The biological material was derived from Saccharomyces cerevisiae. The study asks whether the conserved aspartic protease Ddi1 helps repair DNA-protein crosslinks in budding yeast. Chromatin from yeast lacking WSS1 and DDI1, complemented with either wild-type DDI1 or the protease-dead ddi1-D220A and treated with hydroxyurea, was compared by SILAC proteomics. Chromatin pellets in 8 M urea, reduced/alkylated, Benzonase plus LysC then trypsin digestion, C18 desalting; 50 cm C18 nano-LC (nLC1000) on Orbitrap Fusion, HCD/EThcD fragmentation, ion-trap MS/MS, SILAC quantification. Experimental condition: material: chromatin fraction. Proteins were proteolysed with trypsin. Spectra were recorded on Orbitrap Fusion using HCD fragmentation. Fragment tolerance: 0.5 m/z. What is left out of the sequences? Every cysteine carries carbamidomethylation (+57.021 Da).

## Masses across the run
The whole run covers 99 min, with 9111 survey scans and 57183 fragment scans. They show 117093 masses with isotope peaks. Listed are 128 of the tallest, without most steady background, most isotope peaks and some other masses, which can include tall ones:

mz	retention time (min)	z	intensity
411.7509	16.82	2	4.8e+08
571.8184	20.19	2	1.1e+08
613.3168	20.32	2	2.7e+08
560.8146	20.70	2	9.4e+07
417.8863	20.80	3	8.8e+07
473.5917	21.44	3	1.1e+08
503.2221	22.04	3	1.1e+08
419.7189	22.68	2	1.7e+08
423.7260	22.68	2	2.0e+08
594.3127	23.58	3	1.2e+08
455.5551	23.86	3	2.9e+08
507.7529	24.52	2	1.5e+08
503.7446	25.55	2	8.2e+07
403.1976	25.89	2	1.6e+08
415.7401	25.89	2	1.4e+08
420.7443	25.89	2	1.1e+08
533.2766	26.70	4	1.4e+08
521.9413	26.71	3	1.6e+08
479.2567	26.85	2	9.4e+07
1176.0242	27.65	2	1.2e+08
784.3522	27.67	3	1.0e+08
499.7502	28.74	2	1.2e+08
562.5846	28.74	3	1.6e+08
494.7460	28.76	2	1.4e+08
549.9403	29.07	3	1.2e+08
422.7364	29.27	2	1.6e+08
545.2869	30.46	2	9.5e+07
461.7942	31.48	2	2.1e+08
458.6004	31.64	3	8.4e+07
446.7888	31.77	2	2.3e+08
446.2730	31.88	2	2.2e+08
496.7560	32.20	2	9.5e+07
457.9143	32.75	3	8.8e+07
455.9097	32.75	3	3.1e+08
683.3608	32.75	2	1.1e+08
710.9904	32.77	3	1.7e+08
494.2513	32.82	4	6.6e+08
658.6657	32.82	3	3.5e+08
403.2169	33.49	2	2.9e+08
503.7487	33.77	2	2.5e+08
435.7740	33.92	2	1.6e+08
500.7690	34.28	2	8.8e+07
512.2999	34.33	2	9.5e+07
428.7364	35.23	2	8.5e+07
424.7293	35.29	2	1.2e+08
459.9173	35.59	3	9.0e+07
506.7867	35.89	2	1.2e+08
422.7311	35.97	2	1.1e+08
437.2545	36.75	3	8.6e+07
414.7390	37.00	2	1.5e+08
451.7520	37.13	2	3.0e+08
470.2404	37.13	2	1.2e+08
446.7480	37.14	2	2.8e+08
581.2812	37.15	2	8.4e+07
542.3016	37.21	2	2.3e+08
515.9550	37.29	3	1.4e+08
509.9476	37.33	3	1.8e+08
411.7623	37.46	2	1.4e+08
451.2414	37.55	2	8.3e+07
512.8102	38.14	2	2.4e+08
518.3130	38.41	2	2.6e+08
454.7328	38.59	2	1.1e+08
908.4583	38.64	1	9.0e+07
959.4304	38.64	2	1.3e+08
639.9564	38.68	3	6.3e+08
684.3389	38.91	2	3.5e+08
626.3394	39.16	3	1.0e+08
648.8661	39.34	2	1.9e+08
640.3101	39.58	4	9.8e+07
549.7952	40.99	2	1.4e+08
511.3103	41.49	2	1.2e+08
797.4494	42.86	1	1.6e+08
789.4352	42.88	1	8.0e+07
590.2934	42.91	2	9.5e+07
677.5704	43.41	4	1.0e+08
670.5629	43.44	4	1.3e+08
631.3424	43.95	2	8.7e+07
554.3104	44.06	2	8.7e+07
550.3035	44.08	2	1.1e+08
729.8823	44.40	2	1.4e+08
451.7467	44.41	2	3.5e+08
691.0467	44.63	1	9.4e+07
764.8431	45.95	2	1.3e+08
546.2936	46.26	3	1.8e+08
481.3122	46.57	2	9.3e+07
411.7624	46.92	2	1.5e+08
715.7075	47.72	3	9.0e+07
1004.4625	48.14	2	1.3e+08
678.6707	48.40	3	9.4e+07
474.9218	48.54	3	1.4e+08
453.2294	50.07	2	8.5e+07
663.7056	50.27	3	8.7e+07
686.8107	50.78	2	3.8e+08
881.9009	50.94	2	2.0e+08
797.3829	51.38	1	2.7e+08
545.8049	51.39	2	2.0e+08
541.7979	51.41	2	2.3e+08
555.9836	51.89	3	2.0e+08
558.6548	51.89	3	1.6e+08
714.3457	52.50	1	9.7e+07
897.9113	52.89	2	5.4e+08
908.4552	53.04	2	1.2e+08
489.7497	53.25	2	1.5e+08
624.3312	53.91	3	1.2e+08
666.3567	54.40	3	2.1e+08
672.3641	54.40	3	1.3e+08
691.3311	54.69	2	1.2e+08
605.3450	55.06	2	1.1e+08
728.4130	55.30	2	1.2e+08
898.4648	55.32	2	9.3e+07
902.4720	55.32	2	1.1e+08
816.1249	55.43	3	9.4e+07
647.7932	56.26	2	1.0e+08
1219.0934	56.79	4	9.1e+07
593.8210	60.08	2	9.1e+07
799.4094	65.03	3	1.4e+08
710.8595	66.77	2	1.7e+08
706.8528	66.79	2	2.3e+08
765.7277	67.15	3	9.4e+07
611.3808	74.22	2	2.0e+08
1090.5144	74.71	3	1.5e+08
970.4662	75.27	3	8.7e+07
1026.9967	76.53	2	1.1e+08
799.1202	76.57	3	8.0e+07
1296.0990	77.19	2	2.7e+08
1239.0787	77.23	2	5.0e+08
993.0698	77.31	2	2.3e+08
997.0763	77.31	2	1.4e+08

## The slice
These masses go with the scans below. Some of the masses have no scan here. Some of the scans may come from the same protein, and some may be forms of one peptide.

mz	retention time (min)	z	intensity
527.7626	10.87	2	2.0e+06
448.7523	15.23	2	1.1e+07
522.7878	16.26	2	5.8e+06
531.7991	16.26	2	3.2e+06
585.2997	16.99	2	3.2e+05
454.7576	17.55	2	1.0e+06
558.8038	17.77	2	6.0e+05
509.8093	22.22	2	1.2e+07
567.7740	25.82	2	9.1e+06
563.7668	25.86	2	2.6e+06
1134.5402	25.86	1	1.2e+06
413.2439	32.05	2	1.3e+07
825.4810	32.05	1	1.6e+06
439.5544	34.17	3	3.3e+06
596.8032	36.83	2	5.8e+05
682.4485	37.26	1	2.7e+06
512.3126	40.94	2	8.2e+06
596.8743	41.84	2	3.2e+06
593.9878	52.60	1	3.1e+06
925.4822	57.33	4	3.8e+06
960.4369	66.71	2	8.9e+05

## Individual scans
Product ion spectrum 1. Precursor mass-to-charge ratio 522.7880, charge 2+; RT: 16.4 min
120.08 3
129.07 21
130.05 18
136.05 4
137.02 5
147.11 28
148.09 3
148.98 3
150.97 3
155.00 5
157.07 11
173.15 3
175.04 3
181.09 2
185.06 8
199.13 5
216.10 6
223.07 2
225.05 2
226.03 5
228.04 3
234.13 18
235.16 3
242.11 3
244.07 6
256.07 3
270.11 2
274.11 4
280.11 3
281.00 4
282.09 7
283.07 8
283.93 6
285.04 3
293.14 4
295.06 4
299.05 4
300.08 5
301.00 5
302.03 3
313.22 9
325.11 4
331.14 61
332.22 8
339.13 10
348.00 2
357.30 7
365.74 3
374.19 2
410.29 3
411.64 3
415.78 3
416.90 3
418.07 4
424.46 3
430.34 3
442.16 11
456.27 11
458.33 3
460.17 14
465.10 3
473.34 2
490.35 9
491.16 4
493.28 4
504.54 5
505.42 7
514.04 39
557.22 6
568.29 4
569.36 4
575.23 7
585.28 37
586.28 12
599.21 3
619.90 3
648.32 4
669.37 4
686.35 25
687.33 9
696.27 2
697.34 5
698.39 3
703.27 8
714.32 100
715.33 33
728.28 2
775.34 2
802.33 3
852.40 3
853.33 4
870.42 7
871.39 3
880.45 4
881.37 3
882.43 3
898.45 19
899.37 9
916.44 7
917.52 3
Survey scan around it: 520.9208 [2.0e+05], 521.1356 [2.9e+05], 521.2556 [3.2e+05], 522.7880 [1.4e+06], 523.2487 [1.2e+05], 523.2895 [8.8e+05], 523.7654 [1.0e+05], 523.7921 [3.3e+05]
Fragment assignments: 714.32: b6, 331.14: y3, 514.04: parent-H2O^2, 585.28: b5, 715.33: b6 M+1, 147.11: y1, 686.35: a6, 129.07: a1 or y1-H2O, 898.45: b8, 234.13: y2, 460.17: y4, 586.28: b5 M+1, 442.16: y4-H2O, 456.27: b4, 339.13: b3-H2O, 313.22: y3-H2O, 899.37: b8 M+1, 216.10: y2-H2O, 697.34: b6-NH3, 880.45: b8-H2O, 568.29: b5-NH3, 698.39: b6-NH3 M+1, 270.11: b2, 775.34: y7
Peptide: RISVEEPSK [0.99]
Source protein: rRNA 2'-O-methyltransferase fibrillarin (NOP1, P15646)

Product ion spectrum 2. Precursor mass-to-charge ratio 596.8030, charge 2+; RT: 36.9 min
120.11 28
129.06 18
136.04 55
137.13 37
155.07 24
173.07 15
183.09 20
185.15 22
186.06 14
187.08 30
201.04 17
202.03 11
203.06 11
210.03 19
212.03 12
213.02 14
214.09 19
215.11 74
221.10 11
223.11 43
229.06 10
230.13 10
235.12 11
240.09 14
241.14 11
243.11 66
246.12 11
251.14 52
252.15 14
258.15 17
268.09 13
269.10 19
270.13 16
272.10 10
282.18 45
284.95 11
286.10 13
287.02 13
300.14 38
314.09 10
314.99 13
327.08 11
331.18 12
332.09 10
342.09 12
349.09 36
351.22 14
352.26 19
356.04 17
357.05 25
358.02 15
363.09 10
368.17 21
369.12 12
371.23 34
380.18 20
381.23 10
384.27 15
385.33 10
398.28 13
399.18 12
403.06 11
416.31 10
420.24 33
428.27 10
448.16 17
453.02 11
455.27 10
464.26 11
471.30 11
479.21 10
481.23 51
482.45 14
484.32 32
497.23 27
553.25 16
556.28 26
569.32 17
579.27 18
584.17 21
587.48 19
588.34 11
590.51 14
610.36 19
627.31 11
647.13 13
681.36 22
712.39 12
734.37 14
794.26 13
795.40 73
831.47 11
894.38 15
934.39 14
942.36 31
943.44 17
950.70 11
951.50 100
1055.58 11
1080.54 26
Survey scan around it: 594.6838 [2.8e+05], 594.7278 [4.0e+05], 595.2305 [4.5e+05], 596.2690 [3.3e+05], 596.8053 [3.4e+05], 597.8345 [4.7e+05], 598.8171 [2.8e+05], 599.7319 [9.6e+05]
Fragment assignments: 795.40: y6, 251.14: b2, 481.23: y4, 223.11: a2, 942.36: y7, 120.11: imm. F, 155.07: y1, 380.18: b3-H2O, 943.44: y7 M+1, 270.13: y2, 384.27: y3, 398.28: b3 or y6^2, 712.39: b5, 1055.58: y8
Peptide: HLFWQPNDK(+8.01) [0.99]
Source protein: Autophagy-related protein 19 (ATG19, P35193)

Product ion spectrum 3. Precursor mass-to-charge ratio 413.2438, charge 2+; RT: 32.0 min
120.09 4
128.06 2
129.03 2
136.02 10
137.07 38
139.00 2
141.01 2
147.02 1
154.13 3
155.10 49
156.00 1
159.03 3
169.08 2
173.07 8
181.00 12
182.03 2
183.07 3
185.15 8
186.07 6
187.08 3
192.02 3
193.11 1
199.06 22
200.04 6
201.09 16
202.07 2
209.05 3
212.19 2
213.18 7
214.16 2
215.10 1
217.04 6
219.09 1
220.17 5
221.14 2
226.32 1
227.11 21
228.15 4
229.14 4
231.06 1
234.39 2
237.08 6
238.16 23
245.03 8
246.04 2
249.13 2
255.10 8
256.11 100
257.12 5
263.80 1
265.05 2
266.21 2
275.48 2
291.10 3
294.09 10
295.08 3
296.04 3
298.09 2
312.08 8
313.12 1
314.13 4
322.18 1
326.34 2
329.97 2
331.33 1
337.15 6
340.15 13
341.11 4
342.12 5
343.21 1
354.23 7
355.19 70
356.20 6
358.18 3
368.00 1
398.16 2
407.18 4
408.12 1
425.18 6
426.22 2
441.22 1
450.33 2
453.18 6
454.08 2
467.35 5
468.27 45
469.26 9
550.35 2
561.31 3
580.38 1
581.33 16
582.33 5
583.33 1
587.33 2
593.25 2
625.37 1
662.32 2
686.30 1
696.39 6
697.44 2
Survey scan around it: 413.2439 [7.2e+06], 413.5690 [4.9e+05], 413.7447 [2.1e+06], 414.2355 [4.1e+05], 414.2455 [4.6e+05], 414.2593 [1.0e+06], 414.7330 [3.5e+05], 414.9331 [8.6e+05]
Fragment assignments: 256.11: y2, 355.19: y3, 155.10: y1, 468.27: y4, 137.07: y1-H2O, 238.16: y2-H2O, 227.11: b2-H2O, 581.33: y5, 340.15: b3-H2O, 469.26: y4 M+1, 245.03: b2, 696.39: y6, 356.20: y3 M+1, 453.18: b4-H2O, 337.15: y3-H2O, 217.04: a2, 582.33: y5 M+1, 358.18: b3, 697.44: y6 M+1, 454.08: b4-H2O M+1
Peptide: EDLLVTK(+8.01) [0.99]
Source protein: rRNA 2'-O-methyltransferase fibrillarin (NOP1, P15646)

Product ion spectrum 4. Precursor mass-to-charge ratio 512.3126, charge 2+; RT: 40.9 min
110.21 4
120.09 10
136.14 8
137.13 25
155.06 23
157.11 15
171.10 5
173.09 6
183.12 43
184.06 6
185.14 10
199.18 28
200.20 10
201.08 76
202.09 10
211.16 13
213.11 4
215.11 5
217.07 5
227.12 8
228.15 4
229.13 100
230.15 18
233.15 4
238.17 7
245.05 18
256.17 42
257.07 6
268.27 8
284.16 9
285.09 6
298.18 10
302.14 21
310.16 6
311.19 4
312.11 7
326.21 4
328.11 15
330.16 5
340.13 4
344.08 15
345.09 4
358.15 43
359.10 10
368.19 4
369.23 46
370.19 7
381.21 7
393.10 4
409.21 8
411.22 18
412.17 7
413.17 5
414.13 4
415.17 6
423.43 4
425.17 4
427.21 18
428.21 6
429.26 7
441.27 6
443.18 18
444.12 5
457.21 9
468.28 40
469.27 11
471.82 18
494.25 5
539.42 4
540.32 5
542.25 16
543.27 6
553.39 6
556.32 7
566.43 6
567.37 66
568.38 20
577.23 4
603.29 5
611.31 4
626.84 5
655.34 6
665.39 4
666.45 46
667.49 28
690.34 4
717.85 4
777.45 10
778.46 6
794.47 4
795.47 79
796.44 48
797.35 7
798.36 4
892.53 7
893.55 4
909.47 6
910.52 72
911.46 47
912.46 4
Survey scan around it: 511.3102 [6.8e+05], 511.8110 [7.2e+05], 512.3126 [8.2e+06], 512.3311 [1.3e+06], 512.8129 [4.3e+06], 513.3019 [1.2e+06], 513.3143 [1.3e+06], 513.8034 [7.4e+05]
Fragment assignments: 229.13: b2, 795.47: y7, 201.08: a2, 910.52: y8, 567.37: y5, 796.44: y7 M+1, 911.46: y8 M+1, 369.23: y3, 666.45: y6, 358.15: b3, 256.17: y2, 468.28: y4, 137.13: y1-H2O, 155.06: y1, 568.38: y5 M+1, 211.16: b2-H2O, 469.27: y4 M+1, 777.45: y7-H2O, 359.10: b3 M+1, 457.21: b4, 284.16: y5^2, 238.17: y2-H2O, 429.26: a4, 892.53: y8-H2O, 556.32: b5, 370.19: y3 M+1, 655.34: b6, 330.16: a3, 340.13: b3-H2O
Peptide: LDEVVVITK(+8.01) [0.99]
Source protein: 5-methyltetrahydropteroyltriglutamate--homocysteine methyltransferase (MET6, P05694)

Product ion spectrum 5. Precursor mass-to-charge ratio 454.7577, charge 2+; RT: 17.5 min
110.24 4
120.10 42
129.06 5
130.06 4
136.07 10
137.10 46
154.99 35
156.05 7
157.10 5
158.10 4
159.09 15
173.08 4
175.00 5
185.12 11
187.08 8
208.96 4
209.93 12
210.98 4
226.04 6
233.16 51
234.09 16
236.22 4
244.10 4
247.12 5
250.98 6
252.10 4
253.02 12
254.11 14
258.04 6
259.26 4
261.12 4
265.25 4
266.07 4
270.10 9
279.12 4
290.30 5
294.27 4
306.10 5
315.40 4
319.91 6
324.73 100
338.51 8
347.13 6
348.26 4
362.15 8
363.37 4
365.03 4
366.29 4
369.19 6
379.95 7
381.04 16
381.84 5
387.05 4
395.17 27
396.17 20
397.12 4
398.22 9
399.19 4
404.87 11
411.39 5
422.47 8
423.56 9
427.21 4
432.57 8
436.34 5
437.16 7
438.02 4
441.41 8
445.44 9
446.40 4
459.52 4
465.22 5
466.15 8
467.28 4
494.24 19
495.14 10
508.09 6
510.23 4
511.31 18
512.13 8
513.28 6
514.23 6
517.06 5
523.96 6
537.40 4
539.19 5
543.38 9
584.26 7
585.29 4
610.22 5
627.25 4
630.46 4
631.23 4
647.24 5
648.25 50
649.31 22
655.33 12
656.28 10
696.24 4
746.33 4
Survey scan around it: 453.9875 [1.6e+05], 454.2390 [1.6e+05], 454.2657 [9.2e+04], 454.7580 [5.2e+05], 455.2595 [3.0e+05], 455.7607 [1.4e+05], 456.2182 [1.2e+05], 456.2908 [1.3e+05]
Fragment assignments: 324.73: y6^2, 233.16: a2, 648.25: y6, 137.10: y1-H2O, 154.99: y1, 649.31: y6 M+1, 396.17: y4, 511.31: y5, 254.11: y2, 655.33: b6, 398.22: b3, 584.26: b5, 397.12: y4 M+1, 261.12: b2
Peptide: FIHDAAVK(+8.01) [0.99]
Source protein: 5-methyltetrahydropteroyltriglutamate--homocysteine methyltransferase (MET6, P05694)

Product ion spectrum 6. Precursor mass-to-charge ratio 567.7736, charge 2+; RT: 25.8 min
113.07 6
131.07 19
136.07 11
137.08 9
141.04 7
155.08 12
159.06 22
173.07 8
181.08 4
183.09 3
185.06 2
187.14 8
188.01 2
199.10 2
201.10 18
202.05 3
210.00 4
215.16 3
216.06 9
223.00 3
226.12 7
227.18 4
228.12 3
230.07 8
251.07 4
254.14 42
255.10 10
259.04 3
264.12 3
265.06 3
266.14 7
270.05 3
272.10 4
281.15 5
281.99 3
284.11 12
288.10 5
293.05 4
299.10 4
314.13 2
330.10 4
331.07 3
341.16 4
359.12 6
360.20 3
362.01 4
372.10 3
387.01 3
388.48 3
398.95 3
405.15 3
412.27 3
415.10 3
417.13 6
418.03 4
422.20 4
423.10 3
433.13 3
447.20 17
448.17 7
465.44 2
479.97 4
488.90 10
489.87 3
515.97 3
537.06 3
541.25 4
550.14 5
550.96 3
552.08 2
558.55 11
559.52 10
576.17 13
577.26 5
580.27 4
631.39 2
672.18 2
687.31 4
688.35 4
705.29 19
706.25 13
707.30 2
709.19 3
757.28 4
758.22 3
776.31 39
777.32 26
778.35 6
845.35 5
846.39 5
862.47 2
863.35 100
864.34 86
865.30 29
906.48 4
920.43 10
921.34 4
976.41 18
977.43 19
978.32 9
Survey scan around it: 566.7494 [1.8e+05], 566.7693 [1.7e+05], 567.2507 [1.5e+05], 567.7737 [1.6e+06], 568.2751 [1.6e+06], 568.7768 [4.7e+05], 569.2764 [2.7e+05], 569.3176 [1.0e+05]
Fragment assignments: 863.35: y7, 254.14: b3-H2O, 776.31: y6, 159.06: b2, 131.07: a2, 705.29: y5, 976.41: y8, 447.20: y3, 576.17: y4, 155.08: y1, 284.11: y2, 136.07: imm. Y, 558.55: parent-H2O^2, 488.90: y8^2, 266.14: y2-H2O, 141.04: b2-H2O, 448.17: y3 M+1, 359.12: b4, 845.35: y7-H2O, 577.26: y4 M+1, 687.31: y5-H2O, 272.10: b3, 341.16: b4-H2O, 541.25: b6-H2O, 412.27: b5-H2O
Peptide: GTISAEEYEK(+8.01) [0.99]
Source protein: 5-methyltetrahydropteroyltriglutamate--homocysteine methyltransferase (MET6, P05694)

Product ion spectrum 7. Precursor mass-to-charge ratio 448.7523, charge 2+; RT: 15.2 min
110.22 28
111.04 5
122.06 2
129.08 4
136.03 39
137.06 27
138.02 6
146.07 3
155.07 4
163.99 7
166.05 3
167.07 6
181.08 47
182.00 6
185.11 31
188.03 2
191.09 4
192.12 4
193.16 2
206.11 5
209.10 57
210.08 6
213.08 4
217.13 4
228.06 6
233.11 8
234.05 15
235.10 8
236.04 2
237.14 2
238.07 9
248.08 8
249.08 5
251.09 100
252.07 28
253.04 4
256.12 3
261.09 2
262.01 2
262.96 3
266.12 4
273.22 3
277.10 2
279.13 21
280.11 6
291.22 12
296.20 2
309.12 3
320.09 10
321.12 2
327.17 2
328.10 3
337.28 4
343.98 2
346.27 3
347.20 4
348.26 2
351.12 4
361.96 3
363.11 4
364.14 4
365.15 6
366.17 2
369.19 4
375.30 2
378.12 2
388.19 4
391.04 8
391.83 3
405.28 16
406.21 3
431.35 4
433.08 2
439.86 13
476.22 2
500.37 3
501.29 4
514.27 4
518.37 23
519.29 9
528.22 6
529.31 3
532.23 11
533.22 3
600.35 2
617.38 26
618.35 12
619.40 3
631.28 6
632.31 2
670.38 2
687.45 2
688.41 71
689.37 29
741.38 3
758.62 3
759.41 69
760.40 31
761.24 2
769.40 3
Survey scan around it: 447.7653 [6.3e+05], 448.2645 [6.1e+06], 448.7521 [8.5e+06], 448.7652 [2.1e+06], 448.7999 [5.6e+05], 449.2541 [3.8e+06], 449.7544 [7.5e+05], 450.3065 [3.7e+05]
Fragment assignments: 688.41: y6, 759.41: y7, 209.10: b2, 181.08: a2, 136.03: imm. Y, 760.40: y7 M+1, 185.11: y1, 689.37: y6 M+1, 439.86: parent-H2O^2, 532.23: y4, 238.07: a3, 248.08: b3-H2O, 631.28: y5, 167.07: y1-H2O, 365.15: b4, 528.22: b5, 347.20: b4-H2O, 266.12: b3, 369.19: y3, 191.09: b2-H2O, 256.12: y2, 533.22: y4 M+1, 632.31: y5 M+1, 366.17: b4 M+1
Peptide: HAGVYIAR(+10.01) [0.99]
Source protein: rRNA 2'-O-methyltransferase fibrillarin (NOP1, P15646)

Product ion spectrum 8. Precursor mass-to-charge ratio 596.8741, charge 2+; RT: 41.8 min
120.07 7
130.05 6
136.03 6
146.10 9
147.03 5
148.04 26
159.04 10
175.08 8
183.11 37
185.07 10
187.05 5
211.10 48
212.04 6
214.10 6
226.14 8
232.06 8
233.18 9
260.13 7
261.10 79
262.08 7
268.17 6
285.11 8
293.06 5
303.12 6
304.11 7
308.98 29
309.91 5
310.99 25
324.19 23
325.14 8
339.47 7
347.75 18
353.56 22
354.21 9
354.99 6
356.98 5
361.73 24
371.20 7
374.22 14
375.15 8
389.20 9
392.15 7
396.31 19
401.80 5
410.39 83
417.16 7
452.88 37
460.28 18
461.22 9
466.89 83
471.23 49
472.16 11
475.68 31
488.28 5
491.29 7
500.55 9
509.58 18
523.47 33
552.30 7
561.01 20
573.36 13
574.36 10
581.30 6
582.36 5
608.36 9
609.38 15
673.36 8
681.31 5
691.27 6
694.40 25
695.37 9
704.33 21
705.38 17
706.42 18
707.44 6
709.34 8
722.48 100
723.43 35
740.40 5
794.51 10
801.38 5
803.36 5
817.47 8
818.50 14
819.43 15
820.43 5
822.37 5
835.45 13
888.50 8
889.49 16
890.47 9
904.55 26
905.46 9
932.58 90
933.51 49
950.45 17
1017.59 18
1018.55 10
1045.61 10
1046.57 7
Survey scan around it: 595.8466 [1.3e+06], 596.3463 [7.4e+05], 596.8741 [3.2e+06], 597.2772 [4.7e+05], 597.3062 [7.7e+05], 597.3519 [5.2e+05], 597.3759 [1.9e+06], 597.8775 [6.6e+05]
Fragment assignments: 722.48: b6, 932.58: b8, 466.89: b8^2, 410.39: b7^2, 261.10: y2, 471.23: y4, 933.51: b8 M+1, 723.43: b6 M+1, 523.47: b9^2, 904.55: a8, 148.04: y1, 694.40: a6, 609.38: b5, 819.43: b7, 374.22: y3, 472.16: y4 M+1, 1045.61: b9, 354.21: a3, 285.11: b2, 130.05: y1-H2O, 268.17: b2-NH3, 820.43: b7 M+1
Peptide: KRPNIIPIIE [0.99]
Source protein: rRNA 2'-O-methyltransferase fibrillarin (NOP1, P15646)

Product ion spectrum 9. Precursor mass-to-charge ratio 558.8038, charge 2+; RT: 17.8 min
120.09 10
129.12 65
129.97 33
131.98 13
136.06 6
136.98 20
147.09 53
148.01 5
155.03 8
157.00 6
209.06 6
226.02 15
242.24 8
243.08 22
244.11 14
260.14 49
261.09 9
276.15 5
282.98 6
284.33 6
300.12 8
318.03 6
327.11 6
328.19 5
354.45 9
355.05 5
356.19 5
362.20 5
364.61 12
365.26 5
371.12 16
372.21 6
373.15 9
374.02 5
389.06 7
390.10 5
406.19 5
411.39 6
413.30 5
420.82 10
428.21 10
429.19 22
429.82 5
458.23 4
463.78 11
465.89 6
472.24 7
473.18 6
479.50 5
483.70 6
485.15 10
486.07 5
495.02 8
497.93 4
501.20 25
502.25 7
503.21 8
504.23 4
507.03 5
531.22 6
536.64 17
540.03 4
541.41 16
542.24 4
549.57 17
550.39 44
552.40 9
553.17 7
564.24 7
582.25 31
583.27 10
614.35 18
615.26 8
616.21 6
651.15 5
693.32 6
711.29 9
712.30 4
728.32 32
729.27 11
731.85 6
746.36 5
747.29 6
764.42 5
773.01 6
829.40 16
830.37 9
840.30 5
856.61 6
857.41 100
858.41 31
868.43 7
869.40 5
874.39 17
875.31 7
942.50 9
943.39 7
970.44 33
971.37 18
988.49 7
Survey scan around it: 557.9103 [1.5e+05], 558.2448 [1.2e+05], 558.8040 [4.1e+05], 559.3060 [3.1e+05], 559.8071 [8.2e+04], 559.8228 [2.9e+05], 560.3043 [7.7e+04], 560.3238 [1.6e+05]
Fragment assignments: 857.41: b7, 129.12: a1, 147.09: y1, 260.14: y2, 970.44: b8, 728.32: b6, 858.41: b7 M+1, 501.20: b4, 429.19: b7^2, 614.35: b5, 971.37: b8 M+1, 549.57: parent-H2O^2, 371.12: y3-H2O, 829.40: a7, 729.27: b6 M+1, 711.29: b6-NH3, 373.15: y6^2, 942.50: y8-H2O or a8, 242.24: y2-H2O or b4-H2O^2, 503.21: y4, 615.26: b5 M+1, 502.25: b4 M+1, 355.05: b3-NH3, 840.30: b7-NH3, 712.30: b6-NH3 M+1
Peptide: RTNELNELK [0.98]
Source protein: Spindle pole body component 110 (SPC110, P32380)

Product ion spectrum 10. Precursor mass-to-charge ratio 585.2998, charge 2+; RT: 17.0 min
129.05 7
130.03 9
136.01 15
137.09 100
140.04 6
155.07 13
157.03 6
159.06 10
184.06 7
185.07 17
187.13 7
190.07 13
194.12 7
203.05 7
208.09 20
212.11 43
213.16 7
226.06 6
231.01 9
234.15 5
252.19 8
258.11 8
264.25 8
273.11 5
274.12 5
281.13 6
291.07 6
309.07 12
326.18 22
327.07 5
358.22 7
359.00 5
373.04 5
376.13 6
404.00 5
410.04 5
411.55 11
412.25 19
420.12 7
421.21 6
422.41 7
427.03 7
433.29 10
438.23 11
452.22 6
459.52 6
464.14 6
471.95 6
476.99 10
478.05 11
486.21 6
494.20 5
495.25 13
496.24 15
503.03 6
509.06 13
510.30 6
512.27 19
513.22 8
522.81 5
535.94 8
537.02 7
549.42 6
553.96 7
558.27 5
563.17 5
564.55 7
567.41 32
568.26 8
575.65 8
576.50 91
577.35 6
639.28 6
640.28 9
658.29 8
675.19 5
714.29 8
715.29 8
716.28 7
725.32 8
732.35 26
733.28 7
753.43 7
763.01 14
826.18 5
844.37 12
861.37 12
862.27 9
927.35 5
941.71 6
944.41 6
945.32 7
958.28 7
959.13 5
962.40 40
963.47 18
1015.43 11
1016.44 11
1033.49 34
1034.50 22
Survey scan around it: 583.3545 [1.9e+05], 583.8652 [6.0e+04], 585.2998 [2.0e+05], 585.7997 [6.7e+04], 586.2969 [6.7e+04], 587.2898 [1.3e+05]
Fragment assignments: 137.09: y1-H2O, 576.50: parent-H2O^2, 212.11: y2, 962.40: y8, 1033.49: y9, 732.35: y6, 326.18: y3, 1034.50: y9 M+1, 208.09: b2, 512.27: y4, 963.47: y8 M+1, 136.01: imm. Y, 495.25: b5, 190.07: b2-H2O, 155.07: y1, 844.37: b7, 309.07: b3 or y3-NH3, 861.37: y7, 438.23: b4, 1016.44: y9-NH3, 1015.43: b9, 159.06: imm. W, 640.28: b6-H2O, 714.29: y6-H2O, 658.29: b6, 513.22: y4 M+1, 194.12: y2-H2O, 733.28: y6 M+1, 420.12: b4-H2O, 944.41: y8-H2O, 281.13: a3, 291.07: b3-H2O, 494.20: y4-H2O
Peptide: K(+8.01)ATEGYWNGK(+8.01) [0.99]
Source protein: 5-methyltetrahydropteroyltriglutamate--homocysteine methyltransferase (MET6, P05694)

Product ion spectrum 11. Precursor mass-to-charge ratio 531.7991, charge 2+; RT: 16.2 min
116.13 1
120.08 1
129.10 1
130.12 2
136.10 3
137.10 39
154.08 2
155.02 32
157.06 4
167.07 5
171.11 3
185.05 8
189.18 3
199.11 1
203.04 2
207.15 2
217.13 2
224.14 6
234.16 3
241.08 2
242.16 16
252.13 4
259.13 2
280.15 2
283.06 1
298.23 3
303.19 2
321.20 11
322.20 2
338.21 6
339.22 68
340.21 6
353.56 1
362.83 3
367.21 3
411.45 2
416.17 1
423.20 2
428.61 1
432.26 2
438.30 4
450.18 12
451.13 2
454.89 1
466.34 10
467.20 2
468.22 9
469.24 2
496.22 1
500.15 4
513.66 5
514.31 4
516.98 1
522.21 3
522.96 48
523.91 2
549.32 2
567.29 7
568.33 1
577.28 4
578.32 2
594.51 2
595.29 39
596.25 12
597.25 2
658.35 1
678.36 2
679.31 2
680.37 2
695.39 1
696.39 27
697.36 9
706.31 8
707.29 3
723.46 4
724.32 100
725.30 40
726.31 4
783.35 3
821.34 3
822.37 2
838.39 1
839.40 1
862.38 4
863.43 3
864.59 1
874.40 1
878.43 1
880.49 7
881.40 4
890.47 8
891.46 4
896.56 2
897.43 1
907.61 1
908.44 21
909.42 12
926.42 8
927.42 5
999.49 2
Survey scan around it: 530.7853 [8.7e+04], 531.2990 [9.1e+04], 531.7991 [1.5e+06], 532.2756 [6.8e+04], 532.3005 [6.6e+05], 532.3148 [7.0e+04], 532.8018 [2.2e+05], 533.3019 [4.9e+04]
Fragment assignments: 724.32: b6, 339.22: y3 or a3, 522.96: parent-H2O^2, 725.30: b6 M+1, 595.29: b5, 137.10: y1-H2O, 155.02: y1, 696.39: y6, 908.44: b8, 242.16: y2, 450.18: y4-H2O, 909.42: b8 M+1, 596.25: b5 M+1, 321.20: y3-H2O, 466.34: b4, 697.36: y6 M+1, 468.22: y4, 706.31: b6-H2O, 890.47: b8-H2O, 567.29: a5, 880.49: a8, 224.14: y2-H2O, 577.28: b5-H2O, 438.30: a4, 252.13: a2, 367.21: b3, 783.35: y7, 821.34: b7, 469.24: y4 M+1, 896.56: y8, 467.20: b4 M+1, 822.37: b7 M+1, 897.43: y8 M+1
Peptide: R(+10.01)ISVEEPSK(+8.01) [0.99]
Source protein: rRNA 2'-O-methyltransferase fibrillarin (NOP1, P15646)

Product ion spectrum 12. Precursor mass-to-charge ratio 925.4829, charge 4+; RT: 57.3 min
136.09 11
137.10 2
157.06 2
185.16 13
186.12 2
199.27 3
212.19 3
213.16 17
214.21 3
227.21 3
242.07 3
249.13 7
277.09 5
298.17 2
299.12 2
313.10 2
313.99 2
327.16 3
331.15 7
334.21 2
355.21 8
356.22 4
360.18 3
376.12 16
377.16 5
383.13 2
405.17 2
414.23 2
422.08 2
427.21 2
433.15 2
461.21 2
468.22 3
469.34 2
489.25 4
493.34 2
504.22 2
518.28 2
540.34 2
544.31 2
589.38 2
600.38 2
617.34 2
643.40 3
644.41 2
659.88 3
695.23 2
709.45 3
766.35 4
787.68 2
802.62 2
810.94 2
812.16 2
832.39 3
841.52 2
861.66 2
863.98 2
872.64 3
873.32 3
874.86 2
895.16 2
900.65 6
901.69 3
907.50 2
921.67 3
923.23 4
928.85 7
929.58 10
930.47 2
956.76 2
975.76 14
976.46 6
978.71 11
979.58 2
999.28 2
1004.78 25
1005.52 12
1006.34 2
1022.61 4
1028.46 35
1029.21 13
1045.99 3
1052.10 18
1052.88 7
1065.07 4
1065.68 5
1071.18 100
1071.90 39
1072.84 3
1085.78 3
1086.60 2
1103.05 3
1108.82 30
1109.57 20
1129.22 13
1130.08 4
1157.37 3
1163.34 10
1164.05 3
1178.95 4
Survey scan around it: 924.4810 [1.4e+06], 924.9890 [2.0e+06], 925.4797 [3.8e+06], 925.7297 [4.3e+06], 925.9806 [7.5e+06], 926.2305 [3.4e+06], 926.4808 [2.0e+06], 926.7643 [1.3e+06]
Fragment assignments: 1071.18: y32^3, 1028.46: y19^2 or y30^3, 1108.82: y33^3, 1004.78: y29^3, 1052.10: y31^3, 213.16: b2, 376.12: b3, 975.76: y28^3, 1129.22: y21^2, 185.16: a2, 136.09: imm. Y, 978.71: y18^2, 1163.34: y34^3, 377.16: b3 M+1, 489.25: b4, 832.39: b9, 1085.78: y20^2, 872.64: b18^2
Peptide: VLYLGAASGTSVSHVSDVVGPEGVVYAVEFSHRPGR [0.99]
Source protein: rRNA 2'-O-methyltransferase fibrillarin (NOP1, P15646)

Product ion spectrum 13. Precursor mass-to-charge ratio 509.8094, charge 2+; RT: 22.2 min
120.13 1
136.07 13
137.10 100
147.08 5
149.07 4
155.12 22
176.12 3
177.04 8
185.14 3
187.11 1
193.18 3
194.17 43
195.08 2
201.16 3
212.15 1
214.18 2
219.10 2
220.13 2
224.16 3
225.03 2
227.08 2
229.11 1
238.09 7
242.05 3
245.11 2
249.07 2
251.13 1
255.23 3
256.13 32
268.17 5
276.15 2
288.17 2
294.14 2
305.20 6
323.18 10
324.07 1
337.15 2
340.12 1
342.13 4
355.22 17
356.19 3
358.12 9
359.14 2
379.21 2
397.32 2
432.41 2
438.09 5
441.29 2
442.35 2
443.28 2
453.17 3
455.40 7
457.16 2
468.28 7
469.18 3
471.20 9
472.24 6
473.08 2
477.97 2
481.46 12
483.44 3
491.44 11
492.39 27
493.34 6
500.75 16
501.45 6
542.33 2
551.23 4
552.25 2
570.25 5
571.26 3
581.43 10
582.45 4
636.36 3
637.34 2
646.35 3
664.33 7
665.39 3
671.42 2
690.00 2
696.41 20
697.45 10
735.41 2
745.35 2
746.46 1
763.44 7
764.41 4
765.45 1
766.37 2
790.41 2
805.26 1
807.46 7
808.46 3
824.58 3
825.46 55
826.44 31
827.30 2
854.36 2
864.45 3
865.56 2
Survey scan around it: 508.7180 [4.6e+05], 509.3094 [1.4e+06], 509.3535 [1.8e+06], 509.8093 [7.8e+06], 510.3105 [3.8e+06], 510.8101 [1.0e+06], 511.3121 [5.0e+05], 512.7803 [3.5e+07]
Against scan 3, this peptide measures about 193.13 Da heavier. Recurring here: that scan's y1, y2, y3, y4, y5 and y6. Shifted by that mass: that scan's b2 to 438.09 (b4 here), b3 to 551.23 (b5 here).
Fragment assignments: 137.10: y1-H2O, 825.46: y7, 194.17: b2, 256.13: y2, 826.44: y7 M+1, 155.12: y1, 696.41: y6, 355.22: y3, 500.75: parent-H2O^2, 481.46: y8^2, 323.18: b3, 697.45: y6 M+1, 581.43: y5, 177.04: b2-NH3, 763.44: b7, 468.28: y4, 807.46: y7-H2O, 664.33: b6, 305.20: b3-H2O, 438.09: b4, 551.23: b5, 582.45: y5 M+1, 764.41: b7 M+1, 176.12: b2-H2O, 356.19: y3 M+1, 864.45: b8, 665.39: b6 M+1, 636.36: a6, 469.18: y4 M+1, 646.35: b6-H2O, 735.41: a7, 552.25: b5 M+1, 865.56: b8 M+1
Peptide: GK(+8.01)EDLLVTK(+8.01) [0.99]
Source protein: rRNA 2'-O-methyltransferase fibrillarin (NOP1, P15646)

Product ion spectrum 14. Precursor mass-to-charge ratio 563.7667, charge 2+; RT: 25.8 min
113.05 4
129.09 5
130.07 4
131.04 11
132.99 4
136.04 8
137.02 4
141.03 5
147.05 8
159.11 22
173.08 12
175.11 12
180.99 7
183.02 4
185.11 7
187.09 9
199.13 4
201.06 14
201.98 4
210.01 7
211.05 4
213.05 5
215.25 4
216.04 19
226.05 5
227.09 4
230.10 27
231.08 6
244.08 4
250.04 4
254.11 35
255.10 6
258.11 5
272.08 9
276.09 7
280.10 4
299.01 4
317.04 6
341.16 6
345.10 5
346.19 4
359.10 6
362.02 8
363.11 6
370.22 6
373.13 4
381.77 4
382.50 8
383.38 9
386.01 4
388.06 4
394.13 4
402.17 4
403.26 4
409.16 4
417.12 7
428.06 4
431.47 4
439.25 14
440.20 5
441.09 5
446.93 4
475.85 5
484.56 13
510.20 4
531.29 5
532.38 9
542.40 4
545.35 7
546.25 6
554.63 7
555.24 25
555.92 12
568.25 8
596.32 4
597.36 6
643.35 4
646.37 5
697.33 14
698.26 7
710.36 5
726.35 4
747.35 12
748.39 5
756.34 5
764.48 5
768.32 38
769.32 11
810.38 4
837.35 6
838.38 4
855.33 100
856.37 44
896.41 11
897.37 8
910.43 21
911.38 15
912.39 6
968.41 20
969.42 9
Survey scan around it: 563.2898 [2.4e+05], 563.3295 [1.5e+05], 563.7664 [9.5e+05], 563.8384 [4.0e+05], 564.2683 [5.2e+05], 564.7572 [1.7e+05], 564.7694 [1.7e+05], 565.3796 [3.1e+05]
Compared with scan 6, the neutral mass is about 8.01 Da lighter. Recurring here: scan 6's b2 and b3. Moved by the same mass: scan 6's y1 to 147.05, y2 to 276.09, y3 to 439.25, y4 to 568.25, y5 to 697.33.
Fragment assignments: 855.33: y7, 856.37: y7 M+1, 768.32: y6, 254.11: b3-H2O, 159.11: b2, 968.41: y8, 697.33: y5, 439.25: y3, 769.32: y6 M+1, 131.04: a2, 969.42: y8 M+1, 272.08: b3, 147.05: y1, 136.04: imm. Y, 568.25: y4, 698.26: y5 M+1, 276.09: y2, 837.35: y7-H2O, 341.16: b4-H2O, 258.11: y2-H2O, 129.09: y1-H2O, 440.20: y3 M+1, 141.03: b2-H2O, 244.08: a3
Peptide: GTISAEEYEK [0.99]
Source protein: 5-methyltetrahydropteroyltriglutamate--homocysteine methyltransferase (MET6, P05694)

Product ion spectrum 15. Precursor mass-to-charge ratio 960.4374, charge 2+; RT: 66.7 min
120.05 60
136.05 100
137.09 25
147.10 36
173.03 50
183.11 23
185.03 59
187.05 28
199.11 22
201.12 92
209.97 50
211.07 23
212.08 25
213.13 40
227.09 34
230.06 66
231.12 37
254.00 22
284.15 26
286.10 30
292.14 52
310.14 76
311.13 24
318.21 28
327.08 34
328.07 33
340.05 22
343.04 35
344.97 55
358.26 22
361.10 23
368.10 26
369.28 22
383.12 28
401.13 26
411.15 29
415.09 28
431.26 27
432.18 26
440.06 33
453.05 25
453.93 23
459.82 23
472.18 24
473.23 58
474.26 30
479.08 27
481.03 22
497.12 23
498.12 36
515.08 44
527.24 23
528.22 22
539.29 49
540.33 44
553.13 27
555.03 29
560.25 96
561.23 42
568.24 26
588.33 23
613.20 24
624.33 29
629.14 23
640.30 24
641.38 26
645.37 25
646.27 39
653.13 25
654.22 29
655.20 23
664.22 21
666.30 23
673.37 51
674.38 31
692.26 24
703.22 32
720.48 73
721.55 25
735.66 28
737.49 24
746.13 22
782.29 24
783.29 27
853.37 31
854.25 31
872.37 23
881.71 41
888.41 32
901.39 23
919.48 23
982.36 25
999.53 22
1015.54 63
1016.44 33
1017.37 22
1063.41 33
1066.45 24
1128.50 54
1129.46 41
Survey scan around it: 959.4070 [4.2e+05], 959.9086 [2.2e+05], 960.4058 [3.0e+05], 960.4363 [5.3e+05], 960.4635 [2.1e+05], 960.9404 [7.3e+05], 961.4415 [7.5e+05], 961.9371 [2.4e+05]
Fragment assignments: 136.05: imm. Y, 560.25: y4, 310.14: y2, 230.06: b2, 1015.54: y8, 473.23: y3, 344.97: b3, 1128.50: y9, 292.14: y2-H2O, 673.37: y5, 561.23: y4 M+1, 1129.46: y9 M+1, 147.10: y1, 327.08: b3-H2O, 1016.44: y8 M+1, 415.09: b4-NH3, 212.08: b2-H2O, 901.39: y7, 664.22: b6
Peptide: DNDSTMQLNDIISYYK [0.99]
Source protein: Spindle pole body component 110 (SPC110, P32380)

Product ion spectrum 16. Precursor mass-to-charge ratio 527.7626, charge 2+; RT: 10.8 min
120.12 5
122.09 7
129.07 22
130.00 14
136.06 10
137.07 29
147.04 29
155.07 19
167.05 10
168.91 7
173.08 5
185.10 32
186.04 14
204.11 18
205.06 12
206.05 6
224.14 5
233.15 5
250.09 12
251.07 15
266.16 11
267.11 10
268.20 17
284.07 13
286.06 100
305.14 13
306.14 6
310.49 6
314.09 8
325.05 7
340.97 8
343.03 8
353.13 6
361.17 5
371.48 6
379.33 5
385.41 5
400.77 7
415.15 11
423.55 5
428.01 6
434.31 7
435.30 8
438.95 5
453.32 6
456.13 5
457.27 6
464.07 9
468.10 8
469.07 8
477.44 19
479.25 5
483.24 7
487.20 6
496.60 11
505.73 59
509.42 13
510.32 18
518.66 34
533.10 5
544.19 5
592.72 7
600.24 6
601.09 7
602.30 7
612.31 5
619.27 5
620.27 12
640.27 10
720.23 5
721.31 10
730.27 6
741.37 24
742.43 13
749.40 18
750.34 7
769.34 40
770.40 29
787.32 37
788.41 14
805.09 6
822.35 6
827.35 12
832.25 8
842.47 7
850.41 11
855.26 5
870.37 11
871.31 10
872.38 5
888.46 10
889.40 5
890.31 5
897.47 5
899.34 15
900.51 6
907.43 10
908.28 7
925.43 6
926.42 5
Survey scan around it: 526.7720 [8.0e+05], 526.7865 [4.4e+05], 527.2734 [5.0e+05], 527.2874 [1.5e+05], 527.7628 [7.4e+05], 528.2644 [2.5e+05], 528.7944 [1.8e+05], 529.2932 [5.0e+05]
Fragment assignments: 286.06: y2, 769.34: b6, 787.32: y6, 518.66: parent-H2O^2, 185.10: y1, 741.37: a6, 477.44: y7^2, 268.20: b2, 251.07: b2-NH3, 788.41: y6 M+1, 250.09: b2-H2O, 415.15: y3, 870.37: b7, 167.05: y1-H2O, 640.27: b5, 483.24: a4, 730.27: y5, 544.19: y4, 612.31: a5
Peptide: TR(+10.01)GWEETR(+10.01) [0.99]
Source protein: 5-methyltetrahydropteroyltriglutamate--homocysteine methyltransferase (MET6, P05694)

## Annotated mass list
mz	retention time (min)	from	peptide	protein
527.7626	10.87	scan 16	TR(+10.01)GWEETR(+10.01)	MET6
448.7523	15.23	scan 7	HAGVYIAR(+10.01)	NOP1
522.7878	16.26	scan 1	RISVEEPSK	NOP1
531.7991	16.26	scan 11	R(+10.01)ISVEEPSK(+8.01)	NOP1
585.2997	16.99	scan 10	K(+8.01)ATEGYWNGK(+8.01)	MET6
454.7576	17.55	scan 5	FIHDAAVK(+8.01)	MET6
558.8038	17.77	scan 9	RTNELNELK	SPC110
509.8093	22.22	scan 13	GK(+8.01)EDLLVTK(+8.01)	NOP1
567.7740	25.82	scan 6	GTISAEEYEK(+8.01)	MET6
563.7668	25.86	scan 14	GTISAEEYEK	MET6
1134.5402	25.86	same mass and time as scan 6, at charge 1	GTISAEEYEK(+8.01)	MET6
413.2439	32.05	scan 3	EDLLVTK(+8.01)	NOP1
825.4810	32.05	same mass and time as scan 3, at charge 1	EDLLVTK(+8.01)	NOP1
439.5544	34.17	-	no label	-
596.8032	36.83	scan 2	HLFWQPNDK(+8.01)	ATG19
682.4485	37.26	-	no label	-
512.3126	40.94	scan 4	LDEVVVITK(+8.01)	MET6
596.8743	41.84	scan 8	KRPNIIPIIE	NOP1
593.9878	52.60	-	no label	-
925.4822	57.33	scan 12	VLYLGAASGTSVSHVSDVVGPEGVVYAVEFSHRPGR	NOP1
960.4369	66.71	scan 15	DNDSTMQLNDIISYYK	SPC110

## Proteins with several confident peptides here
- Scans 1, 3, 7, 8, 11, 12 and 13: 6 peptides of rRNA 2'-O-methyltransferase fibrillarin (NOP1, P15646). These scans cover residues 93-109, 122-130, 170-205 and 213-222 of its 327 residues.
- Scans 4, 5, 6, 10, 14 and 16: 5 peptides of 5-methyltetrahydropteroyltriglutamate--homocysteine methyltransferase (MET6, P05694). These scans cover residues 20-29, 365-373, 399-406, 463-472 and 741-748 of its 767 residues.
- Scans 9 and 15: 2 peptides of Spindle pole body component 110 (SPC110, P32380). These scans cover residues 302-310 and 797-812 of its 944 residues.